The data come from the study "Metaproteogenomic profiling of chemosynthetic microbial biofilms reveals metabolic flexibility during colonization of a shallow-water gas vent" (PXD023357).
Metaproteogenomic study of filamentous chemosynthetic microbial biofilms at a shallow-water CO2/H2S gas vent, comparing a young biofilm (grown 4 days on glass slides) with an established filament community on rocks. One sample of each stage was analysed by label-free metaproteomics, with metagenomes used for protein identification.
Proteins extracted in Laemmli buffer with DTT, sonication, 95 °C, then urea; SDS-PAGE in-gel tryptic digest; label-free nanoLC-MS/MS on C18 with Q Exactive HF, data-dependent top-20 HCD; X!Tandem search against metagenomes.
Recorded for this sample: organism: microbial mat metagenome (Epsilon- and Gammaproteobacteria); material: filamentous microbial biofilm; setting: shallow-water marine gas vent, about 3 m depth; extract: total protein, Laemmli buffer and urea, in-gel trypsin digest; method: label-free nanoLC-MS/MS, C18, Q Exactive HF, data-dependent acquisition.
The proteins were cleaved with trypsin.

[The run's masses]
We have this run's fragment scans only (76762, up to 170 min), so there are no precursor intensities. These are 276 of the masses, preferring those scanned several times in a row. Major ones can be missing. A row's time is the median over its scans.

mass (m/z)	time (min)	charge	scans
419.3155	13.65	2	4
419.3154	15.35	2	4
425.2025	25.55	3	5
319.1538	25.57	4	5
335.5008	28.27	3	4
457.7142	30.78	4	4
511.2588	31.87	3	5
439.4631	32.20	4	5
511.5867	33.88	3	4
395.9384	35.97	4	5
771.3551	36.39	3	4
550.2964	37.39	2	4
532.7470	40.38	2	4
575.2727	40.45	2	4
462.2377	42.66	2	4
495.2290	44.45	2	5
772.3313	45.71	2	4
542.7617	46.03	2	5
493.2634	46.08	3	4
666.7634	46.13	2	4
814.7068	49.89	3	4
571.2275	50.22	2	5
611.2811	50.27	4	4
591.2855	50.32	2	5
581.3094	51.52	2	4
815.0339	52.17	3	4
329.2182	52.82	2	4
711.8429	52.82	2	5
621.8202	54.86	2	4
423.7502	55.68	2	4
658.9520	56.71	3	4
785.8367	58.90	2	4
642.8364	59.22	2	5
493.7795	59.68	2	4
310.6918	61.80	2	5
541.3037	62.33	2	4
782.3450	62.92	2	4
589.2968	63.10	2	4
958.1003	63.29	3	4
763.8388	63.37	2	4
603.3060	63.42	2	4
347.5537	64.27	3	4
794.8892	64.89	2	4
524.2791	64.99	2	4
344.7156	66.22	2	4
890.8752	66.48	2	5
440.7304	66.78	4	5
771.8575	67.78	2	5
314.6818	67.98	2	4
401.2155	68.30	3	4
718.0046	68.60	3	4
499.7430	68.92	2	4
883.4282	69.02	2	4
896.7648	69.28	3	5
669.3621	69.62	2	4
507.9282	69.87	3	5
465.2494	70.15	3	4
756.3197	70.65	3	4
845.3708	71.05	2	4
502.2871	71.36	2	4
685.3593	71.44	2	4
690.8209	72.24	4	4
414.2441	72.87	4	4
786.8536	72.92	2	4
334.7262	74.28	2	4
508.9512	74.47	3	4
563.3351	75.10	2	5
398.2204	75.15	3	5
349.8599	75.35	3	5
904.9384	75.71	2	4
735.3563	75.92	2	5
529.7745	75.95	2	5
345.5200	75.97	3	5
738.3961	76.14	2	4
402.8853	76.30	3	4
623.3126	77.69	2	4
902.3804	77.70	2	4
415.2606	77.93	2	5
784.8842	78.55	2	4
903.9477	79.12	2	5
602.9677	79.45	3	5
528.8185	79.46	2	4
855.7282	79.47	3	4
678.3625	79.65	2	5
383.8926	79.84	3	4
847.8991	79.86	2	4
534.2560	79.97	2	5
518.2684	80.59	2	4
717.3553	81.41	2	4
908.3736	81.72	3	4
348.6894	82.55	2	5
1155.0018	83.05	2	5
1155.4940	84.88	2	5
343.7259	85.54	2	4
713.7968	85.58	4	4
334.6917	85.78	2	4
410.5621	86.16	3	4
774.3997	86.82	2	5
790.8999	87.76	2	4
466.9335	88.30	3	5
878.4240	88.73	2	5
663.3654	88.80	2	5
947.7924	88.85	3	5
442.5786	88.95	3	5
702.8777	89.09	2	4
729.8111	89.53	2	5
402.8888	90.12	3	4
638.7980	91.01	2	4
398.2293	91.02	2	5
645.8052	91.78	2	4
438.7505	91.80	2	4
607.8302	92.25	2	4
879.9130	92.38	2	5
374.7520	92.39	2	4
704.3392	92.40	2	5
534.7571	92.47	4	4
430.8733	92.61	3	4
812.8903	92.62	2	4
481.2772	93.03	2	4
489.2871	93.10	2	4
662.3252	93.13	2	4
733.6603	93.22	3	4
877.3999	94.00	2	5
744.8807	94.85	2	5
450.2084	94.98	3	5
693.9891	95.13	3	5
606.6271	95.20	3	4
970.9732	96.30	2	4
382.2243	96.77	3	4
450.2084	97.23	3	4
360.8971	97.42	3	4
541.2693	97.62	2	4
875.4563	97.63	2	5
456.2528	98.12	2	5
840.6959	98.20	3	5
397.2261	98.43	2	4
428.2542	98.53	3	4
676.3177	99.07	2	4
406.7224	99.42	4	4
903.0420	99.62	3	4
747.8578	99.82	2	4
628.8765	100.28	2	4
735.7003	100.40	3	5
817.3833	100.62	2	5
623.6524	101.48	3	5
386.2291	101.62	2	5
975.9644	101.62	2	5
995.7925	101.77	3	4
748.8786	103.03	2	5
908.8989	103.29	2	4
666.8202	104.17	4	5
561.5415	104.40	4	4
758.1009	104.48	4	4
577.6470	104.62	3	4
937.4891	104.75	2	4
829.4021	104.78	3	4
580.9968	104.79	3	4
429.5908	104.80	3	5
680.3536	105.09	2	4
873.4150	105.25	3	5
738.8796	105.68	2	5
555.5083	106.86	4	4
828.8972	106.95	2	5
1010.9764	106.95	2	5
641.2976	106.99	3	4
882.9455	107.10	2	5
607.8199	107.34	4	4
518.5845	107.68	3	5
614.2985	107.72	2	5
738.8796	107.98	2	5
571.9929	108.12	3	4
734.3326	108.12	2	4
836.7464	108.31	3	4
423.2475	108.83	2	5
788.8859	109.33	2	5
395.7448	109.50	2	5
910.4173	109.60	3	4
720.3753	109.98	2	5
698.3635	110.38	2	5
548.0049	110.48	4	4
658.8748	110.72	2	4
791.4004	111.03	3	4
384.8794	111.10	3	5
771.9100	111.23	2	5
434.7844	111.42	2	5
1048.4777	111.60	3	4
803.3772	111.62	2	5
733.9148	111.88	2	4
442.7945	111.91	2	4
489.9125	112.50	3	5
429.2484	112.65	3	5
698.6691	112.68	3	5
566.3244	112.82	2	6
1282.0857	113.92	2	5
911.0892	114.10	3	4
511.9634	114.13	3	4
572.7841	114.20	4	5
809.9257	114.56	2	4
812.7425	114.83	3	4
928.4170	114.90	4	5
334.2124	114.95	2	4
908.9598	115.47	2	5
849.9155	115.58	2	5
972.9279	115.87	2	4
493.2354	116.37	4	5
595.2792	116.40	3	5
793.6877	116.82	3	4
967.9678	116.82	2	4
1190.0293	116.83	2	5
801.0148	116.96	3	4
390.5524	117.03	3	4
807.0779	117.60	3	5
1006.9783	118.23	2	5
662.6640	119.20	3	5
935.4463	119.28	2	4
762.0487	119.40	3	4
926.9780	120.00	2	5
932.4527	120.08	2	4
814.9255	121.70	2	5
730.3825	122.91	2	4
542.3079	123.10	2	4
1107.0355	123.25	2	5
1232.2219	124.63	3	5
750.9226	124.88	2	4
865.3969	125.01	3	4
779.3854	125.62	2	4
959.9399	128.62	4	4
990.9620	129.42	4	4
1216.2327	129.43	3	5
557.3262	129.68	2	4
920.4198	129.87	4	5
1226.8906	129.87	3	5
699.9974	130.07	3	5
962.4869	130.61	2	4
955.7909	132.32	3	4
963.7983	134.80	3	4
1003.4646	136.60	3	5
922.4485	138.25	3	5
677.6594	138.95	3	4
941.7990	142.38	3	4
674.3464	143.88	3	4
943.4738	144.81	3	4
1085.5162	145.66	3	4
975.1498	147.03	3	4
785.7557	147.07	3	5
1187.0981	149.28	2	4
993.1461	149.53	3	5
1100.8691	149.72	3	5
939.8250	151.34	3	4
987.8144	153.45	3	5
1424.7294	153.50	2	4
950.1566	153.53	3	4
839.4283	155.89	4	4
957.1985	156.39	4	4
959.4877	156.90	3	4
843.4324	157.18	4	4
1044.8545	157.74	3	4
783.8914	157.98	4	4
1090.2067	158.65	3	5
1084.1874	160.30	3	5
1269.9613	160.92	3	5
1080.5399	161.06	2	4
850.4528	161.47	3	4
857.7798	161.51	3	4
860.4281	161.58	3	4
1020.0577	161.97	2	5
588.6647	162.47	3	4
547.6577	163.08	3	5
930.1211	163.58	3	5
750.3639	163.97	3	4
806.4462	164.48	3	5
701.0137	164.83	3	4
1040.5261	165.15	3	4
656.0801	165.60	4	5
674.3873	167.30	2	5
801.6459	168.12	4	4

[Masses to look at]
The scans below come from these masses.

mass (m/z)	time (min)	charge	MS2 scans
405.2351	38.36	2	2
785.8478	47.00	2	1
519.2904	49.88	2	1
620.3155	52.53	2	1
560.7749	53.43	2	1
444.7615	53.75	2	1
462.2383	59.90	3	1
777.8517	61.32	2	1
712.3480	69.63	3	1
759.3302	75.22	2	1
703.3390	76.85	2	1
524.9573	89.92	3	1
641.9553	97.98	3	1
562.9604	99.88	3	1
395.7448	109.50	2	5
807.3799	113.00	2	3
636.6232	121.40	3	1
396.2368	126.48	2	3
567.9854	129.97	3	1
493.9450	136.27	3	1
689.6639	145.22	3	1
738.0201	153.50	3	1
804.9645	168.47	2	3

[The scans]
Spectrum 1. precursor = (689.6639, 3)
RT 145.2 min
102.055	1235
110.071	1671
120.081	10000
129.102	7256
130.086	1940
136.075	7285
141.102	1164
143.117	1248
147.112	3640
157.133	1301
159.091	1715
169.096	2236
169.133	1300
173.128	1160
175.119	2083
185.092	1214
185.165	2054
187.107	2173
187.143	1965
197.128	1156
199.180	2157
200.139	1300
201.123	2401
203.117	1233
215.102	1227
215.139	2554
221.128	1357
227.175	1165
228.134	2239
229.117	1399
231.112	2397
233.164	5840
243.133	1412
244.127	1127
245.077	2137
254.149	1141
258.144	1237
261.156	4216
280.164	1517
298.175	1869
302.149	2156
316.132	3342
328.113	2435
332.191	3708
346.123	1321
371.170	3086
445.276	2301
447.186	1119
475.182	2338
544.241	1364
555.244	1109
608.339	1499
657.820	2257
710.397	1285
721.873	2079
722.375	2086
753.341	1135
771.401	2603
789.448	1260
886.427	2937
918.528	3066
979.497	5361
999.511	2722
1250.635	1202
Peak assignments: 102.055 (imm(E)); 120.081 (imm(F)); 129.102 (y1-H2O); 130.086 (y1-NH3); 136.075 (imm(Y)); 147.112 (y1); 233.164 (a2); 244.127 (y2-NH3); 261.156 (b2); 316.132 (internal-PAM[Oxidation]); 328.113 (internal-DET-H2O); 332.191 (y3); 346.123 (internal-DET); 445.276 (y4); 447.186 (internal-AM[Oxidation]ID); 544.241 (internal-PAM[Oxidation]ID); 555.244 (internal-IDYY); 608.339 (y5); 657.820 (y11++); 753.341 (b6); 771.401 (y6); 886.427 (y7); 999.511 (y8); 1250.635 (y11-CH4SO)
Peptide: IFDETFPAM[Oxidation]IDYYIANK (confidence 0.99)

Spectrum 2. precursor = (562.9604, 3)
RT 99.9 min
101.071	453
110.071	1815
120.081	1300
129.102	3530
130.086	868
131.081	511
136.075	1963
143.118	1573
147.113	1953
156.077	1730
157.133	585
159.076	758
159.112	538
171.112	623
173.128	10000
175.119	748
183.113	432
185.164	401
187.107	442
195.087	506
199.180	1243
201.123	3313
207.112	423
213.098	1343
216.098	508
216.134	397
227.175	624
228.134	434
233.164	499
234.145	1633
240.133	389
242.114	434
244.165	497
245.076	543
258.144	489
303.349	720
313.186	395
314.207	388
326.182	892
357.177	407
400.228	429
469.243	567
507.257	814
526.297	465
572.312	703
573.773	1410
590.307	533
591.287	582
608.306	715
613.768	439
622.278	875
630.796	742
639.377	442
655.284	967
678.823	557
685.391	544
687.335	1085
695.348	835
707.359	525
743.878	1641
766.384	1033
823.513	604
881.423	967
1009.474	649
Peak assignments: 101.071 (imm(Q)); 110.071 (imm(H)); 129.102 (y1-H2O); 130.086 (y1-NH3); 147.113 (y1); 173.128 (a2); 183.113 (b2-H2O); 199.180 (internal-LL-CO); 201.123 (b2); 216.134 (y2-H2O); 227.175 (internal-LL); 228.134 (internal-LN); 234.145 (y2); 314.207 (b3); 507.257 (y4); 573.773 (y9++); 608.306 (y5); 622.278 (y10-NH3++); 630.796 (y10++); 678.823 (y11-NH3++); 687.335 (y11++); 743.878 (y12++); 881.423 (y7); 1009.474 (y8)
Peptide: SLLLNHQC[Carbamidomethyl]LTC[Carbamidomethyl]ISK (confidence 0.99)

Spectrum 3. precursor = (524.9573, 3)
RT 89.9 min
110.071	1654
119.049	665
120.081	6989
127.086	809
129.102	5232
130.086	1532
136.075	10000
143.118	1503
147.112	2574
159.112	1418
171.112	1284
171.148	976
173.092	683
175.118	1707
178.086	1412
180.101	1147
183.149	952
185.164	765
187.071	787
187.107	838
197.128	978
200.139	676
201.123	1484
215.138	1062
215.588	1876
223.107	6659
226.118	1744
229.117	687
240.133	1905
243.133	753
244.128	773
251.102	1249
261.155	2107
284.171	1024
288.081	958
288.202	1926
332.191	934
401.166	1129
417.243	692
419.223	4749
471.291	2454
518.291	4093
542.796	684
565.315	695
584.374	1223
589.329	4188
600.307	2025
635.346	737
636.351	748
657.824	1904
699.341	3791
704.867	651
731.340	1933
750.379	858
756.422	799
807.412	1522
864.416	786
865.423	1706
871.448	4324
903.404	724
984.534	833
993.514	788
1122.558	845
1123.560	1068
Peak assignments: 129.102 (y1-H2O); 130.086 (y1-NH3); 147.112 (y1); 244.128 (y2-NH3); 261.155 (y2); 288.081 (internal-GDD); 332.191 (y3); 401.166 (internal-LGDD); 419.223 (y4); 471.291 (b5); 518.291 (y5); 584.374 (b6); 589.329 (y6); 704.867 (b15-H2O++); 756.422 (b8); 871.448 (b9); 984.534 (b10)
Peptide: KTAGILGDDLAVSANK (confidence 0.99)

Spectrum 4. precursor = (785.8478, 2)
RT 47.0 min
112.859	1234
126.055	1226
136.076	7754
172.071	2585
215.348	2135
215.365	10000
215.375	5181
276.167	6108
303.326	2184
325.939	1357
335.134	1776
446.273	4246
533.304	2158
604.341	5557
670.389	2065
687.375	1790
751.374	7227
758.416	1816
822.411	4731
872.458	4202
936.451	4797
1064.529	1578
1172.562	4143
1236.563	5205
Peak assignments: 136.076 (imm(Y)); 172.071 (b2); 276.167 (y2); 335.134 (b3); 446.273 (y4); 533.304 (y5); 604.341 (y6); 687.375 (y7-CH4SO); 751.374 (y7); 758.416 (y8-CH4SO); 822.411 (y8); 872.458 (y9-CH4SO); 936.451 (y9); 1172.562 (y12-CH4SO); 1236.563 (y12)
Peptide: GNYGDQNAM[Oxidation]ASGITR (confidence 0.85); else GNYGDQNAM[Oxidation]ASGLTR (confidence 0.10)

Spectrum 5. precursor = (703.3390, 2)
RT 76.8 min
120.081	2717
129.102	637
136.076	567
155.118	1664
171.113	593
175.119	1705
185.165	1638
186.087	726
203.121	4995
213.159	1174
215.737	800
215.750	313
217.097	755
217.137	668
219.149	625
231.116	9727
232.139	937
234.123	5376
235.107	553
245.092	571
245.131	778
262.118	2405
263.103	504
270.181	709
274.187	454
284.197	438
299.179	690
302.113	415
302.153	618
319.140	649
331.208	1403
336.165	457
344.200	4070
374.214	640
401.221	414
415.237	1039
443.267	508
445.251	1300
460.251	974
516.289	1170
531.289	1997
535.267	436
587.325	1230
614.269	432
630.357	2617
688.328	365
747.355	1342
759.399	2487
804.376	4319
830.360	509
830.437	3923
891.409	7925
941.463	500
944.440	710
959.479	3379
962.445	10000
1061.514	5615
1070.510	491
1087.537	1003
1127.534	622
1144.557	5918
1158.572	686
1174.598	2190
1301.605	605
Peak assignments: 120.081 (imm(F)); 175.119 (y1); 232.139 (y2); 234.123 (a2); 245.092 (b2-NH3); 262.118 (b2); 302.113 (b3-NH3); 319.140 (b3); 331.208 (y3); 460.251 (y4); 531.289 (y5); 535.267 (y10-H2O++); 630.357 (y6); 759.399 (y7); 830.437 (y8); 941.463 (y9-H2O); 959.479 (y9); 1070.510 (y10-NH3); 1087.537 (y10); 1127.534 (y11-NH3); 1144.557 (y11)
Peptide: NFGQQ[Deamidated]AEVAEVGR (confidence 0.99)

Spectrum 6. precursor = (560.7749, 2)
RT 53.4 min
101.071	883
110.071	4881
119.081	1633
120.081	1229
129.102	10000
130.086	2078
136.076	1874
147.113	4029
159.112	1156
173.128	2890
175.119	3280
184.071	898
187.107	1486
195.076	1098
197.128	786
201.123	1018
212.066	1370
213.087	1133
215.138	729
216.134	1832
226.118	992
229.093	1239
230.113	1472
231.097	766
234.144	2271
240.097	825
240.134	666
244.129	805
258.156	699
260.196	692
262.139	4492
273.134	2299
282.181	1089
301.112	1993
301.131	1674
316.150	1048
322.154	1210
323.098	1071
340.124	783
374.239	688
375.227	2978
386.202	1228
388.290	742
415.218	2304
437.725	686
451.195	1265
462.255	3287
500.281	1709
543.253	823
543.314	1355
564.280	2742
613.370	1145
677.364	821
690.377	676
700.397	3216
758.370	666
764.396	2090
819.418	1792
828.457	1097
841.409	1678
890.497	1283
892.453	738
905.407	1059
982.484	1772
Peak assignments: 101.071 (imm(Q)); 175.119 (y1); 212.066 (b2-NH3); 229.093 (b2); 258.156 (y2-CH4SO); 322.154 (y2); 340.124 (b3-NH3); 437.725 (y7-H2O++); 451.195 (y3); 500.281 (y4-CH4SO); 564.280 (y4); 677.364 (y5); 700.397 (y6-CH4SO); 764.396 (y6); 828.457 (y7-CH4SO); 892.453 (y7)
Peptide: NNQSILEM[Oxidation]R (confidence 0.90)

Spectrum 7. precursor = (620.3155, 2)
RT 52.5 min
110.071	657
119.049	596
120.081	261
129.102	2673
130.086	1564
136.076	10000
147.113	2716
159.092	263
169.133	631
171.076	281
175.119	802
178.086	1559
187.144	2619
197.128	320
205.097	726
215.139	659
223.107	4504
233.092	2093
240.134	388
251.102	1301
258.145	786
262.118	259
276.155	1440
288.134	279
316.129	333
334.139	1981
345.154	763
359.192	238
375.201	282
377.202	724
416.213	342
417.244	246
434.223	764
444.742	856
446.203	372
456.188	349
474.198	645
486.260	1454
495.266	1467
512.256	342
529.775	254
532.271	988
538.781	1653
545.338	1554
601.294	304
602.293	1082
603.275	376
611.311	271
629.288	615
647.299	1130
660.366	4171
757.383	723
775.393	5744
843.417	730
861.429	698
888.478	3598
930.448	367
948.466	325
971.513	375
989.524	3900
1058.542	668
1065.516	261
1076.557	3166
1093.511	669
Peak assignments: 129.102 (y1-H2O); 130.086 (y1-NH3); 136.076 (imm(Y)); 147.113 (y1); 187.144 (internal-TI-CO); 197.128 (internal-TI-H2O); 215.139 (internal-TI); 223.107 (a2); 233.092 (b2-H2O); 251.102 (b2); 258.145 (y2-H2O); 276.155 (y2); 334.139 (b3-H2O); 444.742 (y7++); 486.260 (y8-H2O++); 495.266 (y8++); 529.775 (y9-H2O++); 538.781 (y9++); 545.338 (y4); 611.311 (precursor-H2O++); 660.366 (y5); 757.383 (y6-H2O); 775.393 (y6); 888.478 (y7); 971.513 (y8-H2O); 989.524 (y8); 1058.542 (y9-H2O); 1065.516 (a9); 1076.557 (y9); 1093.511 (b9)
Peptide: YSTIDDRLEK (confidence 0.99)

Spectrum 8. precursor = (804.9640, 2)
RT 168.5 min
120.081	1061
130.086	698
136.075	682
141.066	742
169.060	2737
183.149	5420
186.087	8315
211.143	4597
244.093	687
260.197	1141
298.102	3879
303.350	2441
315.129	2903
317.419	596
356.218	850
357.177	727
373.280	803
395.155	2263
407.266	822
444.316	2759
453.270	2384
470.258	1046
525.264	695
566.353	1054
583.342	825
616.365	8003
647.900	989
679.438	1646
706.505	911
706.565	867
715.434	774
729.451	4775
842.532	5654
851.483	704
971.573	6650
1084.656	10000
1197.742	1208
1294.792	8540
Peak assignments: 130.086 (y1-NH3); 169.060 (b2-NH3); 183.149 (internal-PI-CO); 186.087 (b2); 211.143 (internal-PI); 244.093 (internal-NE); 260.197 (y2); 298.102 (b3-NH3); 315.129 (b3); 356.218 (internal-ILE); 357.177 (internal-LGDA); 373.280 (y3); 395.155 (b4-NH3); 444.316 (y4); 453.270 (internal-EPIL); 525.264 (b5); 566.353 (internal-PILEL); 616.365 (y6); 647.900 (y12++); 679.438 (internal-PILELL); 729.451 (y7); 842.532 (y8); 971.573 (y9); 1084.656 (y10); 1197.742 (y11); 1294.792 (y12)
Peptide: ANEPILELLGDALLK (confidence 0.99)

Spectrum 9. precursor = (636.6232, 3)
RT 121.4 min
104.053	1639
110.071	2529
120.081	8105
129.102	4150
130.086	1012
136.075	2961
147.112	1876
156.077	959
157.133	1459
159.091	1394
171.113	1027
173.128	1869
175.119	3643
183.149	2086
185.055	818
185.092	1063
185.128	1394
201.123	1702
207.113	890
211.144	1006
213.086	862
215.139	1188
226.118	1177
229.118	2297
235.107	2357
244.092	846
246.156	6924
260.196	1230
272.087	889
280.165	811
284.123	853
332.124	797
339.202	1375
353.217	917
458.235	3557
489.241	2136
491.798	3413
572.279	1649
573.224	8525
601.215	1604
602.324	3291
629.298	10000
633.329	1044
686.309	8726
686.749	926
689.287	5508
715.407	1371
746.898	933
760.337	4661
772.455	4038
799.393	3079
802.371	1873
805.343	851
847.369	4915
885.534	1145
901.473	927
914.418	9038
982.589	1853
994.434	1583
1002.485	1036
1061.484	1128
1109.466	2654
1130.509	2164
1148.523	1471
Peak assignments: 104.053 (imm(M)); 120.081 (imm(F)); 156.077 (b3-H2O++); 175.119 (y1); 185.092 (internal-PD-CO); 201.123 (internal-DI-CO); 207.113 (internal-FS-CO); 213.086 (internal-PD); 229.118 (internal-DI); 235.107 (internal-FS); 246.156 (y2); 284.123 (internal-PDA); 458.235 (y4); 572.279 (y5); 573.224 (b5); 629.298 (y6); 686.309 (b6); 760.337 (y7); 799.393 (b7); 847.369 (y8); 914.418 (b8); 994.434 (y9); 1061.484 (b9); 1109.466 (y10); 1130.509 (b10-H2O); 1148.523 (b10)
Peptide: RDGEDIIDFSMGNPDAR (confidence 0.99)

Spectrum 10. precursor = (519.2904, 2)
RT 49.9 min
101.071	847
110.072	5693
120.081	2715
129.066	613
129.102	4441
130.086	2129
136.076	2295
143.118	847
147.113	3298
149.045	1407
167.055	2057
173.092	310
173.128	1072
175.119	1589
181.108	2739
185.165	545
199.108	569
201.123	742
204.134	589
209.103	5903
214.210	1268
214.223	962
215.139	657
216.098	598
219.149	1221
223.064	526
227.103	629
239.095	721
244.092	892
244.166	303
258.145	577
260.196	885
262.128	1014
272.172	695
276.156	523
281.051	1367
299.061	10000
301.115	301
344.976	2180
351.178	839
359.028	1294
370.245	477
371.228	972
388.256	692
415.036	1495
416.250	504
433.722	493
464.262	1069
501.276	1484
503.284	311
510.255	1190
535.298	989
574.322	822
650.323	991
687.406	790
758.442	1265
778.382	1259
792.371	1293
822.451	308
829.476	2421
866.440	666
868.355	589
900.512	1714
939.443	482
Peak assignments: 101.071 (imm(Q)); 110.072 (imm(H)); 129.102 (y1-H2O); 130.086 (y1-NH3); 147.113 (y1); 181.108 (a2); 209.103 (b2); 260.196 (y2); 262.128 (b3-H2O); 351.178 (b4); 370.245 (y3-H2O); 371.228 (y3-NH3); 388.256 (y3); 464.262 (b5); 503.284 (y4); 535.298 (b6); 574.322 (y5); 650.323 (b7); 687.406 (y6); 758.442 (y7); 778.382 (b8); 829.476 (y8); 900.512 (y9)
Peptide: HAAALADQLK (confidence 0.99)

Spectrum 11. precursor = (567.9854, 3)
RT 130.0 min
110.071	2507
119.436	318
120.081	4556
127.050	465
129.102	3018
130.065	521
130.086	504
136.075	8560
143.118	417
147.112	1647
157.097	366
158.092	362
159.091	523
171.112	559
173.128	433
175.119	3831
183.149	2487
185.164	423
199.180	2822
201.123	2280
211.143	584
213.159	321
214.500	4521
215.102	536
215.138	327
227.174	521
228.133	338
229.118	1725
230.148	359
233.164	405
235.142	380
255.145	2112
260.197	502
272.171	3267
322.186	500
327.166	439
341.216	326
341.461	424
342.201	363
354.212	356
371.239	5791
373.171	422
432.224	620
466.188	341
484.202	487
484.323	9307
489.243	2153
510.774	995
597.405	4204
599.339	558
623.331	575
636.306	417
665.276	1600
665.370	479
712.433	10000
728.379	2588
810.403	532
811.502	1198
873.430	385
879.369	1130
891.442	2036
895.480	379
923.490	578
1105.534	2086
Peak assignments: 136.075 (imm(Y)); 158.092 (y1-NH3); 175.119 (y1); 185.164 (internal-IV-CO); 199.180 (a2); 201.123 (internal-DL-CO); 213.159 (internal-IV); 215.102 (internal-VD); 227.174 (b2); 229.118 (internal-DL); 255.145 (y2-NH3); 272.171 (y2); 342.201 (internal-DLI); 354.212 (y3-NH3); 371.239 (y3); 373.171 (internal-KED); 597.405 (y5); 599.339 (b5); 712.433 (y6); 728.379 (b6); 811.502 (y7); 873.430 (b7-H2O); 891.442 (b7); 1105.534 (b9)
Peptide: LIKEDEYVDLIVPR (confidence 0.99)

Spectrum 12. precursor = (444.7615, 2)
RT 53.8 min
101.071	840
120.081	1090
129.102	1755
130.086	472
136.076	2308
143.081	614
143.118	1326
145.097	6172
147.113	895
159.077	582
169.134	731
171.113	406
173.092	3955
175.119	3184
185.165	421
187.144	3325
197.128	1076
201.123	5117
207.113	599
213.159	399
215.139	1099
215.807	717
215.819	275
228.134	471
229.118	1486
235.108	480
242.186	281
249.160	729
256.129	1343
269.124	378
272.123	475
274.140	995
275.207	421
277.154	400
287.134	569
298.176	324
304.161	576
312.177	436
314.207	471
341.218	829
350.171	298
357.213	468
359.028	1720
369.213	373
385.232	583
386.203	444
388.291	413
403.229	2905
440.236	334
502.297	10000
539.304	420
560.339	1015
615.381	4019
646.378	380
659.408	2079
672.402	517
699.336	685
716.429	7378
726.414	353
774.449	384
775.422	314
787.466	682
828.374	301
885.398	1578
Peak assignments: 145.097 (a2); 173.092 (b2); 175.119 (y1); 185.165 (internal-IV-CO); 187.144 (internal-TI-CO); 197.128 (internal-TI-H2O); 201.123 (internal-VE-CO); 213.159 (internal-IV); 215.139 (internal-TI); 229.118 (internal-VE); 256.129 (b3-H2O); 274.140 (b3); 287.134 (y2-NH3); 304.161 (y2); 314.207 (internal-TIV); 369.213 (b4-H2O); 385.232 (y7-H2O++); 386.203 (y3-NH3); 403.229 (y3); 502.297 (y4); 615.381 (y5); 716.429 (y6); 787.466 (y7)
Peptide: TATIVVER (confidence 0.99)

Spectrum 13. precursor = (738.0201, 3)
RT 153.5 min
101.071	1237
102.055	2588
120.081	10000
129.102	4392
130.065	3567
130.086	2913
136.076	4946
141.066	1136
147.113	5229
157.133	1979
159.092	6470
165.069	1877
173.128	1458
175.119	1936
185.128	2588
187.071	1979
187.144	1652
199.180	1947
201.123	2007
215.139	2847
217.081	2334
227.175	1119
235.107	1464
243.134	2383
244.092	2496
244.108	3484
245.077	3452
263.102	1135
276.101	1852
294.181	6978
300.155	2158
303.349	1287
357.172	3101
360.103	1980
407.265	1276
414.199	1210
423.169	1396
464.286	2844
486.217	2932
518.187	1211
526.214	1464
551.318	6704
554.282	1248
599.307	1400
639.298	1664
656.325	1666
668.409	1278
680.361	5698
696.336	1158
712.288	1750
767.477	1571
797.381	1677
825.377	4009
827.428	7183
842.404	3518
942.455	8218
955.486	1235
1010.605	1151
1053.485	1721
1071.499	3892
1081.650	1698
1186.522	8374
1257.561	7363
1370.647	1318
Peak assignments: nothing assigned
Peptide: no confident match

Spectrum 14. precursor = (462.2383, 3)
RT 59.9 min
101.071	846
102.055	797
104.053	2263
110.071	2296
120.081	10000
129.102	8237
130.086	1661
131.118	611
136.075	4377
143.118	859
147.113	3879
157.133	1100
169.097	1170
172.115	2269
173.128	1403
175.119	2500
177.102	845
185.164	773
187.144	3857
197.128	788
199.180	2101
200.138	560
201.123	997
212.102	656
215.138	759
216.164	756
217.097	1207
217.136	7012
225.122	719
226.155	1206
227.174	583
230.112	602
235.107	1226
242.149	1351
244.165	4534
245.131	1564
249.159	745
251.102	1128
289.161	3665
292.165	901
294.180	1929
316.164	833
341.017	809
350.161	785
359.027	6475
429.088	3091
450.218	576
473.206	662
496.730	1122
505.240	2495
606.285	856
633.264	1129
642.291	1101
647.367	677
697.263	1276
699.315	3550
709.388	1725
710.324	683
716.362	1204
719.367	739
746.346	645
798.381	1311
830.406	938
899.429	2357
Peak assignments: 101.071 (imm(Q)); 104.053 (imm(M)); 110.071 (imm(H)); 175.119 (y1); 217.136 (a2); 245.131 (b2); 289.161 (y2); 350.161 (y6++); 450.218 (y8++); 505.240 (y4); 642.291 (y5); 699.315 (y6); 798.381 (y7); 899.429 (y8)
Peptide: MIIQTVGHTDNR (confidence 0.99)

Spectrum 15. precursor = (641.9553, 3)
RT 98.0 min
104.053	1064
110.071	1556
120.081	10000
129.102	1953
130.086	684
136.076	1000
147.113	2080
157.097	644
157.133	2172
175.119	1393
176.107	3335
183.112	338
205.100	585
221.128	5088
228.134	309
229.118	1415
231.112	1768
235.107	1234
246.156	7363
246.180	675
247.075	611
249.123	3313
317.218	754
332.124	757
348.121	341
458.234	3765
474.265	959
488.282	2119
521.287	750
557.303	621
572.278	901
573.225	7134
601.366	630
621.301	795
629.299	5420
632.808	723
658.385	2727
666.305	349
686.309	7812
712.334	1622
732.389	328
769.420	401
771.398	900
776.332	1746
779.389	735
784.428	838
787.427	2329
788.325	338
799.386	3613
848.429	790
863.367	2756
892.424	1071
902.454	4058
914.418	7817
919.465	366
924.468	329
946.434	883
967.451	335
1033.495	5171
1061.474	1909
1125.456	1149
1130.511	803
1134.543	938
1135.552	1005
Relative to scan 9, the neutral mass is about 16.00 Da heavier. Shared peaks include that scan's b6, b7, b8, y1, y2, y4, y5 and y6. Moved by the same mass: that scan's y7 to 776.332, y8 to 863.367, y10 to 1125.456.
Peak assignments: 104.053 (imm(M)); 120.081 (imm(F)); 175.119 (y1); 229.118 (internal-DI); 235.107 (internal-FS); 246.156 (y2); 458.234 (y4); 572.278 (y5); 573.225 (b5); 629.299 (y6); 686.309 (b6); 712.334 (y7-CH4SO); 771.398 (a7); 776.332 (y7); 799.386 (b7); 863.367 (y8); 914.418 (b8); 946.434 (y9-CH4SO); 1125.456 (y10); 1130.511 (b10-H2O)
Peptide: RDGEDIIDFSM[Oxidation]GNPDAR (confidence 0.99)

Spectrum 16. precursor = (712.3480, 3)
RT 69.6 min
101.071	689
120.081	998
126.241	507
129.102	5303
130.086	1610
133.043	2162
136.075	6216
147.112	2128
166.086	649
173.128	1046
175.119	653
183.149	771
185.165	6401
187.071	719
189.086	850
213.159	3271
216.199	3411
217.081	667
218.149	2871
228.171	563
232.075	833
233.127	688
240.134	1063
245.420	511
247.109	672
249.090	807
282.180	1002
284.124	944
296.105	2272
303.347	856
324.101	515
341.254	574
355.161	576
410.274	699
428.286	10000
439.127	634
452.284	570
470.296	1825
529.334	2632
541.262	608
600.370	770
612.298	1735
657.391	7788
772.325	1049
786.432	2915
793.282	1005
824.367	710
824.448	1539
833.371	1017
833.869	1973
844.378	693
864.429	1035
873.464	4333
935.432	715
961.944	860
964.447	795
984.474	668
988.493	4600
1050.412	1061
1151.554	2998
Peak assignments: 129.102 (y1-H2O); 130.086 (y1-NH3); 133.043 (imm(C(cam))); 136.075 (imm(Y)); 147.112 (y1); 185.165 (a2); 187.071 (internal-GE); 189.086 (internal-SE-CO); 213.159 (b2); 217.081 (internal-SE); 218.149 (y2); 228.171 (internal-VK); 232.075 (internal-AC[Carbamidomethyl]); 282.180 (internal-PLA); 284.124 (internal-EPG); 296.105 (internal-C[Carbamidomethyl]Y-CO); 324.101 (internal-C[Carbamidomethyl]Y); 341.254 (b3); 355.161 (internal-PGEA); 410.274 (y4-H2O); 428.286 (y4); 439.127 (internal-C[Carbamidomethyl]YD); 452.284 (b4-H2O); 470.296 (b4); 529.334 (y5); 600.370 (y6); 657.391 (y7); 786.432 (y8); 824.367 (y16-H2O++); 824.448 (b8); 833.371 (y16++); 833.869 (y16++ isotope); 873.464 (y9); 961.944 (y18++); 984.474 (b9); 988.493 (y10); 1151.554 (y11)
Peptide: IVKEPGEAC[Carbamidomethyl]YDSEGATPLAK (confidence 0.99)

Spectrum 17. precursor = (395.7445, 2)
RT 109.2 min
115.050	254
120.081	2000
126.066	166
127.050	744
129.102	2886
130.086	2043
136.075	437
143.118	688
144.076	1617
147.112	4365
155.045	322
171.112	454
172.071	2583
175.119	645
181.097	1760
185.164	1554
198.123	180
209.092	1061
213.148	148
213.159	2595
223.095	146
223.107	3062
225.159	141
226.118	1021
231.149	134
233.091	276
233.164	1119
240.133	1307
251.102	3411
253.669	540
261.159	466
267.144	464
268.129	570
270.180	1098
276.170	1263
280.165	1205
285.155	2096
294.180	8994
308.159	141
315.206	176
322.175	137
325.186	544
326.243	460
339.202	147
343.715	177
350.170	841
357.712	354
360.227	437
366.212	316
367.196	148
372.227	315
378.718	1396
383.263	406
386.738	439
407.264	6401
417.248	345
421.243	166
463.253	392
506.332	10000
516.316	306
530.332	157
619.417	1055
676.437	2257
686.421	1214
Peak assignments: 120.081 (imm(F)); 129.102 (y1-H2O); 130.086 (y1-NH3); 143.118 (internal-GL-CO); 144.076 (a2); 147.112 (y1); 155.045 (b2-NH3); 171.112 (internal-GL); 172.071 (b2); 185.164 (internal-LV-CO); 213.159 (internal-LV); 233.164 (internal-LF-CO); 253.669 (y4++); 261.159 (internal-LF); 267.144 (b3-H2O); 268.129 (b3-NH3); 270.180 (internal-GLV); 276.170 (y2-H2O); 285.155 (b3); 294.180 (y2); 326.243 (internal-LVL); 360.227 (internal-VLF); 366.212 (b4-H2O); 367.196 (b4-NH3); 383.263 (internal-GLVL); 386.738 (precursor-H2O++); 407.264 (y3); 506.332 (y4); 619.417 (y5); 676.437 (y6)
Peptide: NGLVLFK (confidence 0.99)

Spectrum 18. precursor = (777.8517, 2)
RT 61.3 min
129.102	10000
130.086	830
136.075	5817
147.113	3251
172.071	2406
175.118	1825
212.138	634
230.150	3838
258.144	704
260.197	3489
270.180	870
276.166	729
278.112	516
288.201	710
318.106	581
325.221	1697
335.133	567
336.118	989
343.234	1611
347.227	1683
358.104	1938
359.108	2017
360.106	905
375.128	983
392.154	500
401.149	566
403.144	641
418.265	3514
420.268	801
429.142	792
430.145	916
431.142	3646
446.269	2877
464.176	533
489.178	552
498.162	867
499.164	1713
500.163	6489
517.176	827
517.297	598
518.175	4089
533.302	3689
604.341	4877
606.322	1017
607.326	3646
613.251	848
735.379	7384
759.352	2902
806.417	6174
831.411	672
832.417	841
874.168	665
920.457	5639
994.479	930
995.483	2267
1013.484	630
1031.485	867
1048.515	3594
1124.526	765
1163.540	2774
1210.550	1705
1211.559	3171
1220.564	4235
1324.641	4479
Relative to scan 4, the neutral mass is about 15.99 Da lighter. Recurring here: scan 4's b2, b3, y2, y4, y5 and y6. Shifted by that mass: scan 4's y7 to 735.379, y8 to 806.417, y9 to 920.457, y12 to 1220.564.
Peak assignments: 136.075 (imm(Y)); 172.071 (b2); 175.118 (y1); 258.144 (internal-SGI); 276.166 (y2); 318.106 (b3-NH3); 335.133 (b3); 336.118 (internal-YGD); 375.128 (b4-NH3); 392.154 (b4); 446.269 (y4); 464.176 (internal-YGDQ); 533.302 (y5); 604.341 (y6); 735.379 (y7); 806.417 (y8); 920.457 (y9); 1031.485 (y10-NH3); 1048.515 (y10); 1163.540 (y11); 1220.564 (y12)
Peptide: GNYGDQNAMASGITR (confidence 0.85); else GNYGDQNAMASGLTR (confidence 0.10)

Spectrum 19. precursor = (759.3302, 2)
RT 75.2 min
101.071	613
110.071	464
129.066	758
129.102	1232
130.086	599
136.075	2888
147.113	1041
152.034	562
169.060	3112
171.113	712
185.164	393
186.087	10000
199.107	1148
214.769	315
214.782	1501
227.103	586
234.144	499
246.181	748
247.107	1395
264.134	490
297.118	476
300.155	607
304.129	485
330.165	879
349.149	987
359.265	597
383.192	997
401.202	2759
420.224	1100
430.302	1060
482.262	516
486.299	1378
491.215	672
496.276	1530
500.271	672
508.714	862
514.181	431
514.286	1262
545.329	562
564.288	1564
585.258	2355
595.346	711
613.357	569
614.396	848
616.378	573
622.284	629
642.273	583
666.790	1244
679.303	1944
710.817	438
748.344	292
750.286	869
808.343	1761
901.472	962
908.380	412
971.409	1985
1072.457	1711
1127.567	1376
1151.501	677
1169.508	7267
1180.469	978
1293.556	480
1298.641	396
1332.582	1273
Peak assignments: 101.071 (imm(Q)); 129.102 (y1-H2O); 130.086 (y1-NH3); 136.075 (imm(Y)); 147.113 (y1); 169.060 (b2-NH3); 171.113 (internal-PT-CO); 186.087 (b2); 199.107 (internal-PT); 234.144 (y2); 349.149 (b3); 420.224 (y3); 491.215 (internal-PTYE); 585.258 (y10++); 622.284 (y5); 666.790 (y11++); 679.303 (y6); 808.343 (y7); 971.409 (y8); 1072.457 (y9); 1151.501 (y10-H2O); 1169.508 (y10); 1332.582 (y11)
Peptide: GQYPTYEGSDWSK (confidence 0.99)

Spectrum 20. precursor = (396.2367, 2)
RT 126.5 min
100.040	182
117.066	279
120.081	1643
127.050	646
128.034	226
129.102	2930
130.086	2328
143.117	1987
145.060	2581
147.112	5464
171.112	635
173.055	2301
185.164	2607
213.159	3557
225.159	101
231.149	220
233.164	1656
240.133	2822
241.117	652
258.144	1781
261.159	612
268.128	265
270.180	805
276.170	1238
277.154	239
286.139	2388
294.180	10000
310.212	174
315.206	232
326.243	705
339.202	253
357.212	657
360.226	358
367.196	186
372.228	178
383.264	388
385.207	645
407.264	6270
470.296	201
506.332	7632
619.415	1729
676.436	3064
Compared with scan 17, the neutral mass is about 0.98 Da heavier. The peaks in common include scan 17's y1, y2, y3, y4, y5 and y6. Moved by the same mass: scan 17's b2 to 173.055, b3 to 286.139.
Peak assignments: 120.081 (imm(F)); 129.102 (y1-H2O); 130.086 (y1-NH3); 143.117 (internal-GL-CO); 145.060 (a2); 147.112 (y1); 171.112 (internal-GL); 173.055 (b2); 185.164 (internal-LV-CO); 213.159 (internal-LV); 233.164 (internal-LF-CO); 258.144 (a3); 261.159 (internal-LF); 268.128 (b3-H2O); 270.180 (internal-GLV); 276.170 (y2-H2O); 277.154 (y2-NH3); 286.139 (b3); 294.180 (y2); 310.212 (y5++); 326.243 (internal-LVL); 357.212 (a4); 360.226 (internal-VLF); 367.196 (b4-H2O); 383.264 (internal-GLVL); 385.207 (b4); 407.264 (y3); 506.332 (y4); 619.415 (y5); 676.436 (y6)
Peptide: N[Deamidated]GLVLFK (confidence 0.99)

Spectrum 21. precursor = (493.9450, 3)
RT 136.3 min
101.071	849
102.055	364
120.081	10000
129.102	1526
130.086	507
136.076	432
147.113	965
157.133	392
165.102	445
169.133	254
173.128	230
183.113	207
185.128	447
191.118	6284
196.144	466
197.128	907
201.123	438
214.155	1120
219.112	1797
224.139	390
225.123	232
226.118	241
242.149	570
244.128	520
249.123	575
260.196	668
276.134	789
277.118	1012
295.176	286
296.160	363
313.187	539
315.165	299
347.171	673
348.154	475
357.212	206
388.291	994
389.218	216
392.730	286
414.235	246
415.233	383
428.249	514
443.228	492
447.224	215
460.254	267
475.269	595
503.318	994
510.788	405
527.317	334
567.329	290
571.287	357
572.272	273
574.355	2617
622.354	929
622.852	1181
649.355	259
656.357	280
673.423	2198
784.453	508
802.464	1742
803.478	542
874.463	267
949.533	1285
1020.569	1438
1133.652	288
Peak assignments: 101.071 (imm(Q)); 102.055 (imm(E)); 120.081 (imm(F)); 129.102 (y1-H2O); 130.086 (y1-NH3); 147.113 (y1); 157.133 (internal-LA-CO); 185.128 (internal-LA); 191.118 (a2); 214.155 (internal-QL-CO); 219.112 (b2); 242.149 (internal-QL); 244.128 (internal-DK); 249.123 (internal-FE-CO); 260.196 (y2); 276.134 (internal-FQ); 277.118 (internal-FE); 313.187 (internal-QLA); 315.165 (internal-ADK); 347.171 (b3); 348.154 (internal-AFE); 357.212 (internal-DKL); 388.291 (y3); 389.218 (internal-FQL); 392.730 (y7-H2O++); 414.235 (internal-VADK); 428.249 (internal-ADKL); 443.228 (b4-NH3); 447.224 (internal-AFEV); 460.254 (b4); 475.269 (y8++); 503.318 (y4); 510.788 (y9++); 567.329 (y10++); 574.355 (y5); 622.354 (y11-H2O++); 622.852 (y11-NH3++); 673.423 (y6); 784.453 (y7-H2O); 802.464 (y7); 949.533 (y8); 1020.569 (y9); 1133.652 (y10)
Peptide: AFQLAFEVADKLK (confidence 0.60); else AFQLAFEVADKIK (confidence 0.20); else AFQIAFEVADKLK (confidence 0.20)

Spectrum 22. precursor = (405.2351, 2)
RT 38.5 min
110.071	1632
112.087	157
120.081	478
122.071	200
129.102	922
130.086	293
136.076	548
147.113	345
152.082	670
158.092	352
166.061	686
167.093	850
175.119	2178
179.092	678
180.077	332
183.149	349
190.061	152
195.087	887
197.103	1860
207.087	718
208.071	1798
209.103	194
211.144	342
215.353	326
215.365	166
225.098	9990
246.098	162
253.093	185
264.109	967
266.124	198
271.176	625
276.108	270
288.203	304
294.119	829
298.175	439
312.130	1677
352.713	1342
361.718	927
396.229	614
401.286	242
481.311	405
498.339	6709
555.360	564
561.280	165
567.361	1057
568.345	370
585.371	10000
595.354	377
Peak assignments: 110.071 (imm(H)); 112.087 (imm(R-NH3)); 158.092 (y1-NH3); 175.119 (y1); 183.149 (internal-PI-CO); 197.103 (a2); 207.087 (b2-H2O); 211.144 (internal-PI); 225.098 (b2); 271.176 (y2-NH3); 288.203 (y2); 294.119 (b3-H2O); 298.175 (internal-SPI); 312.130 (b3); 352.713 (y6-H2O++); 361.718 (y6++); 396.229 (precursor-H2O++); 401.286 (y3); 481.311 (y4-NH3); 498.339 (y4); 567.361 (y5-H2O); 568.345 (y5-NH3); 585.371 (y5)
Peptide: SHSPILR (confidence 0.99)

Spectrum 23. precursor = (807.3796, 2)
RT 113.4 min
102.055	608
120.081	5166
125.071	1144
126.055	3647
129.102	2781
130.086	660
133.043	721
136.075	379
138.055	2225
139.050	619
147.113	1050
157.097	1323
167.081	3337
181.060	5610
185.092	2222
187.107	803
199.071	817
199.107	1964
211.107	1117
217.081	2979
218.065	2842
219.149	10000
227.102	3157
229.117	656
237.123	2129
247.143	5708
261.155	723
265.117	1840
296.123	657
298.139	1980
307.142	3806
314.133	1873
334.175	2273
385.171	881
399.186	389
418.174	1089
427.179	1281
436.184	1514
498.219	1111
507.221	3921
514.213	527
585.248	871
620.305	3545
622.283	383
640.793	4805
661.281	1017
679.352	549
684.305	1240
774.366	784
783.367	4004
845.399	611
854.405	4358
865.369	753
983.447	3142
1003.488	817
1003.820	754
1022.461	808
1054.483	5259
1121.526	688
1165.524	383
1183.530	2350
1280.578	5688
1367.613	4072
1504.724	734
Peak assignments: 102.055 (imm(E)); 129.102 (y1-H2O); 130.086 (y1-NH3); 133.043 (imm(C(cam))); 136.075 (imm(Y)); 147.113 (y1); 237.123 (a2); 265.117 (b2); 622.283 (y5); 865.369 (y7)
Peptide: TYIEQIENIC[Carbamidomethyl]SDK with an M+1 precursor (confidence 0.40)

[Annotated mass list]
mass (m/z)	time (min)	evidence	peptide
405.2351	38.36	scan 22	SHSPILR
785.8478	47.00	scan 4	GNYGDQNAM[Oxidation]ASGITR
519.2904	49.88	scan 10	HAAALADQLK
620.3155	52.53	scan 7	YSTIDDRLEK
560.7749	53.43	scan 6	NNQSILEM[Oxidation]R
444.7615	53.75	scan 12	TATIVVER
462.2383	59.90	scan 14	MIIQTVGHTDNR
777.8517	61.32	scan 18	GNYGDQNAMASGITR
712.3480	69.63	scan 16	IVKEPGEAC[Carbamidomethyl]YDSEGATPLAK
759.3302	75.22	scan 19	GQYPTYEGSDWSK
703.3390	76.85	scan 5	NFGQQ[Deamidated]AEVAEVGR
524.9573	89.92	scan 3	KTAGILGDDLAVSANK
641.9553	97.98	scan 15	RDGEDIIDFSM[Oxidation]GNPDAR
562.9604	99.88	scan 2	SLLLNHQC[Carbamidomethyl]LTC[Carbamidomethyl]ISK
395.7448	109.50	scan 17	NGLVLFK
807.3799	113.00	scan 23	TYIEQIENIC[Carbamidomethyl]SDK with an M+1 precursor (only a guess)
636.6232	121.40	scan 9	RDGEDIIDFSMGNPDAR
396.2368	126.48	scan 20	N[Deamidated]GLVLFK
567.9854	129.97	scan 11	LIKEDEYVDLIVPR
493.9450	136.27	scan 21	AFQLAFEVADKLK (I or L uncertain)
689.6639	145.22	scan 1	IFDETFPAM[Oxidation]IDYYIANK
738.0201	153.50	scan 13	not assigned
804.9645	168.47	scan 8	ANEPILELLGDALLK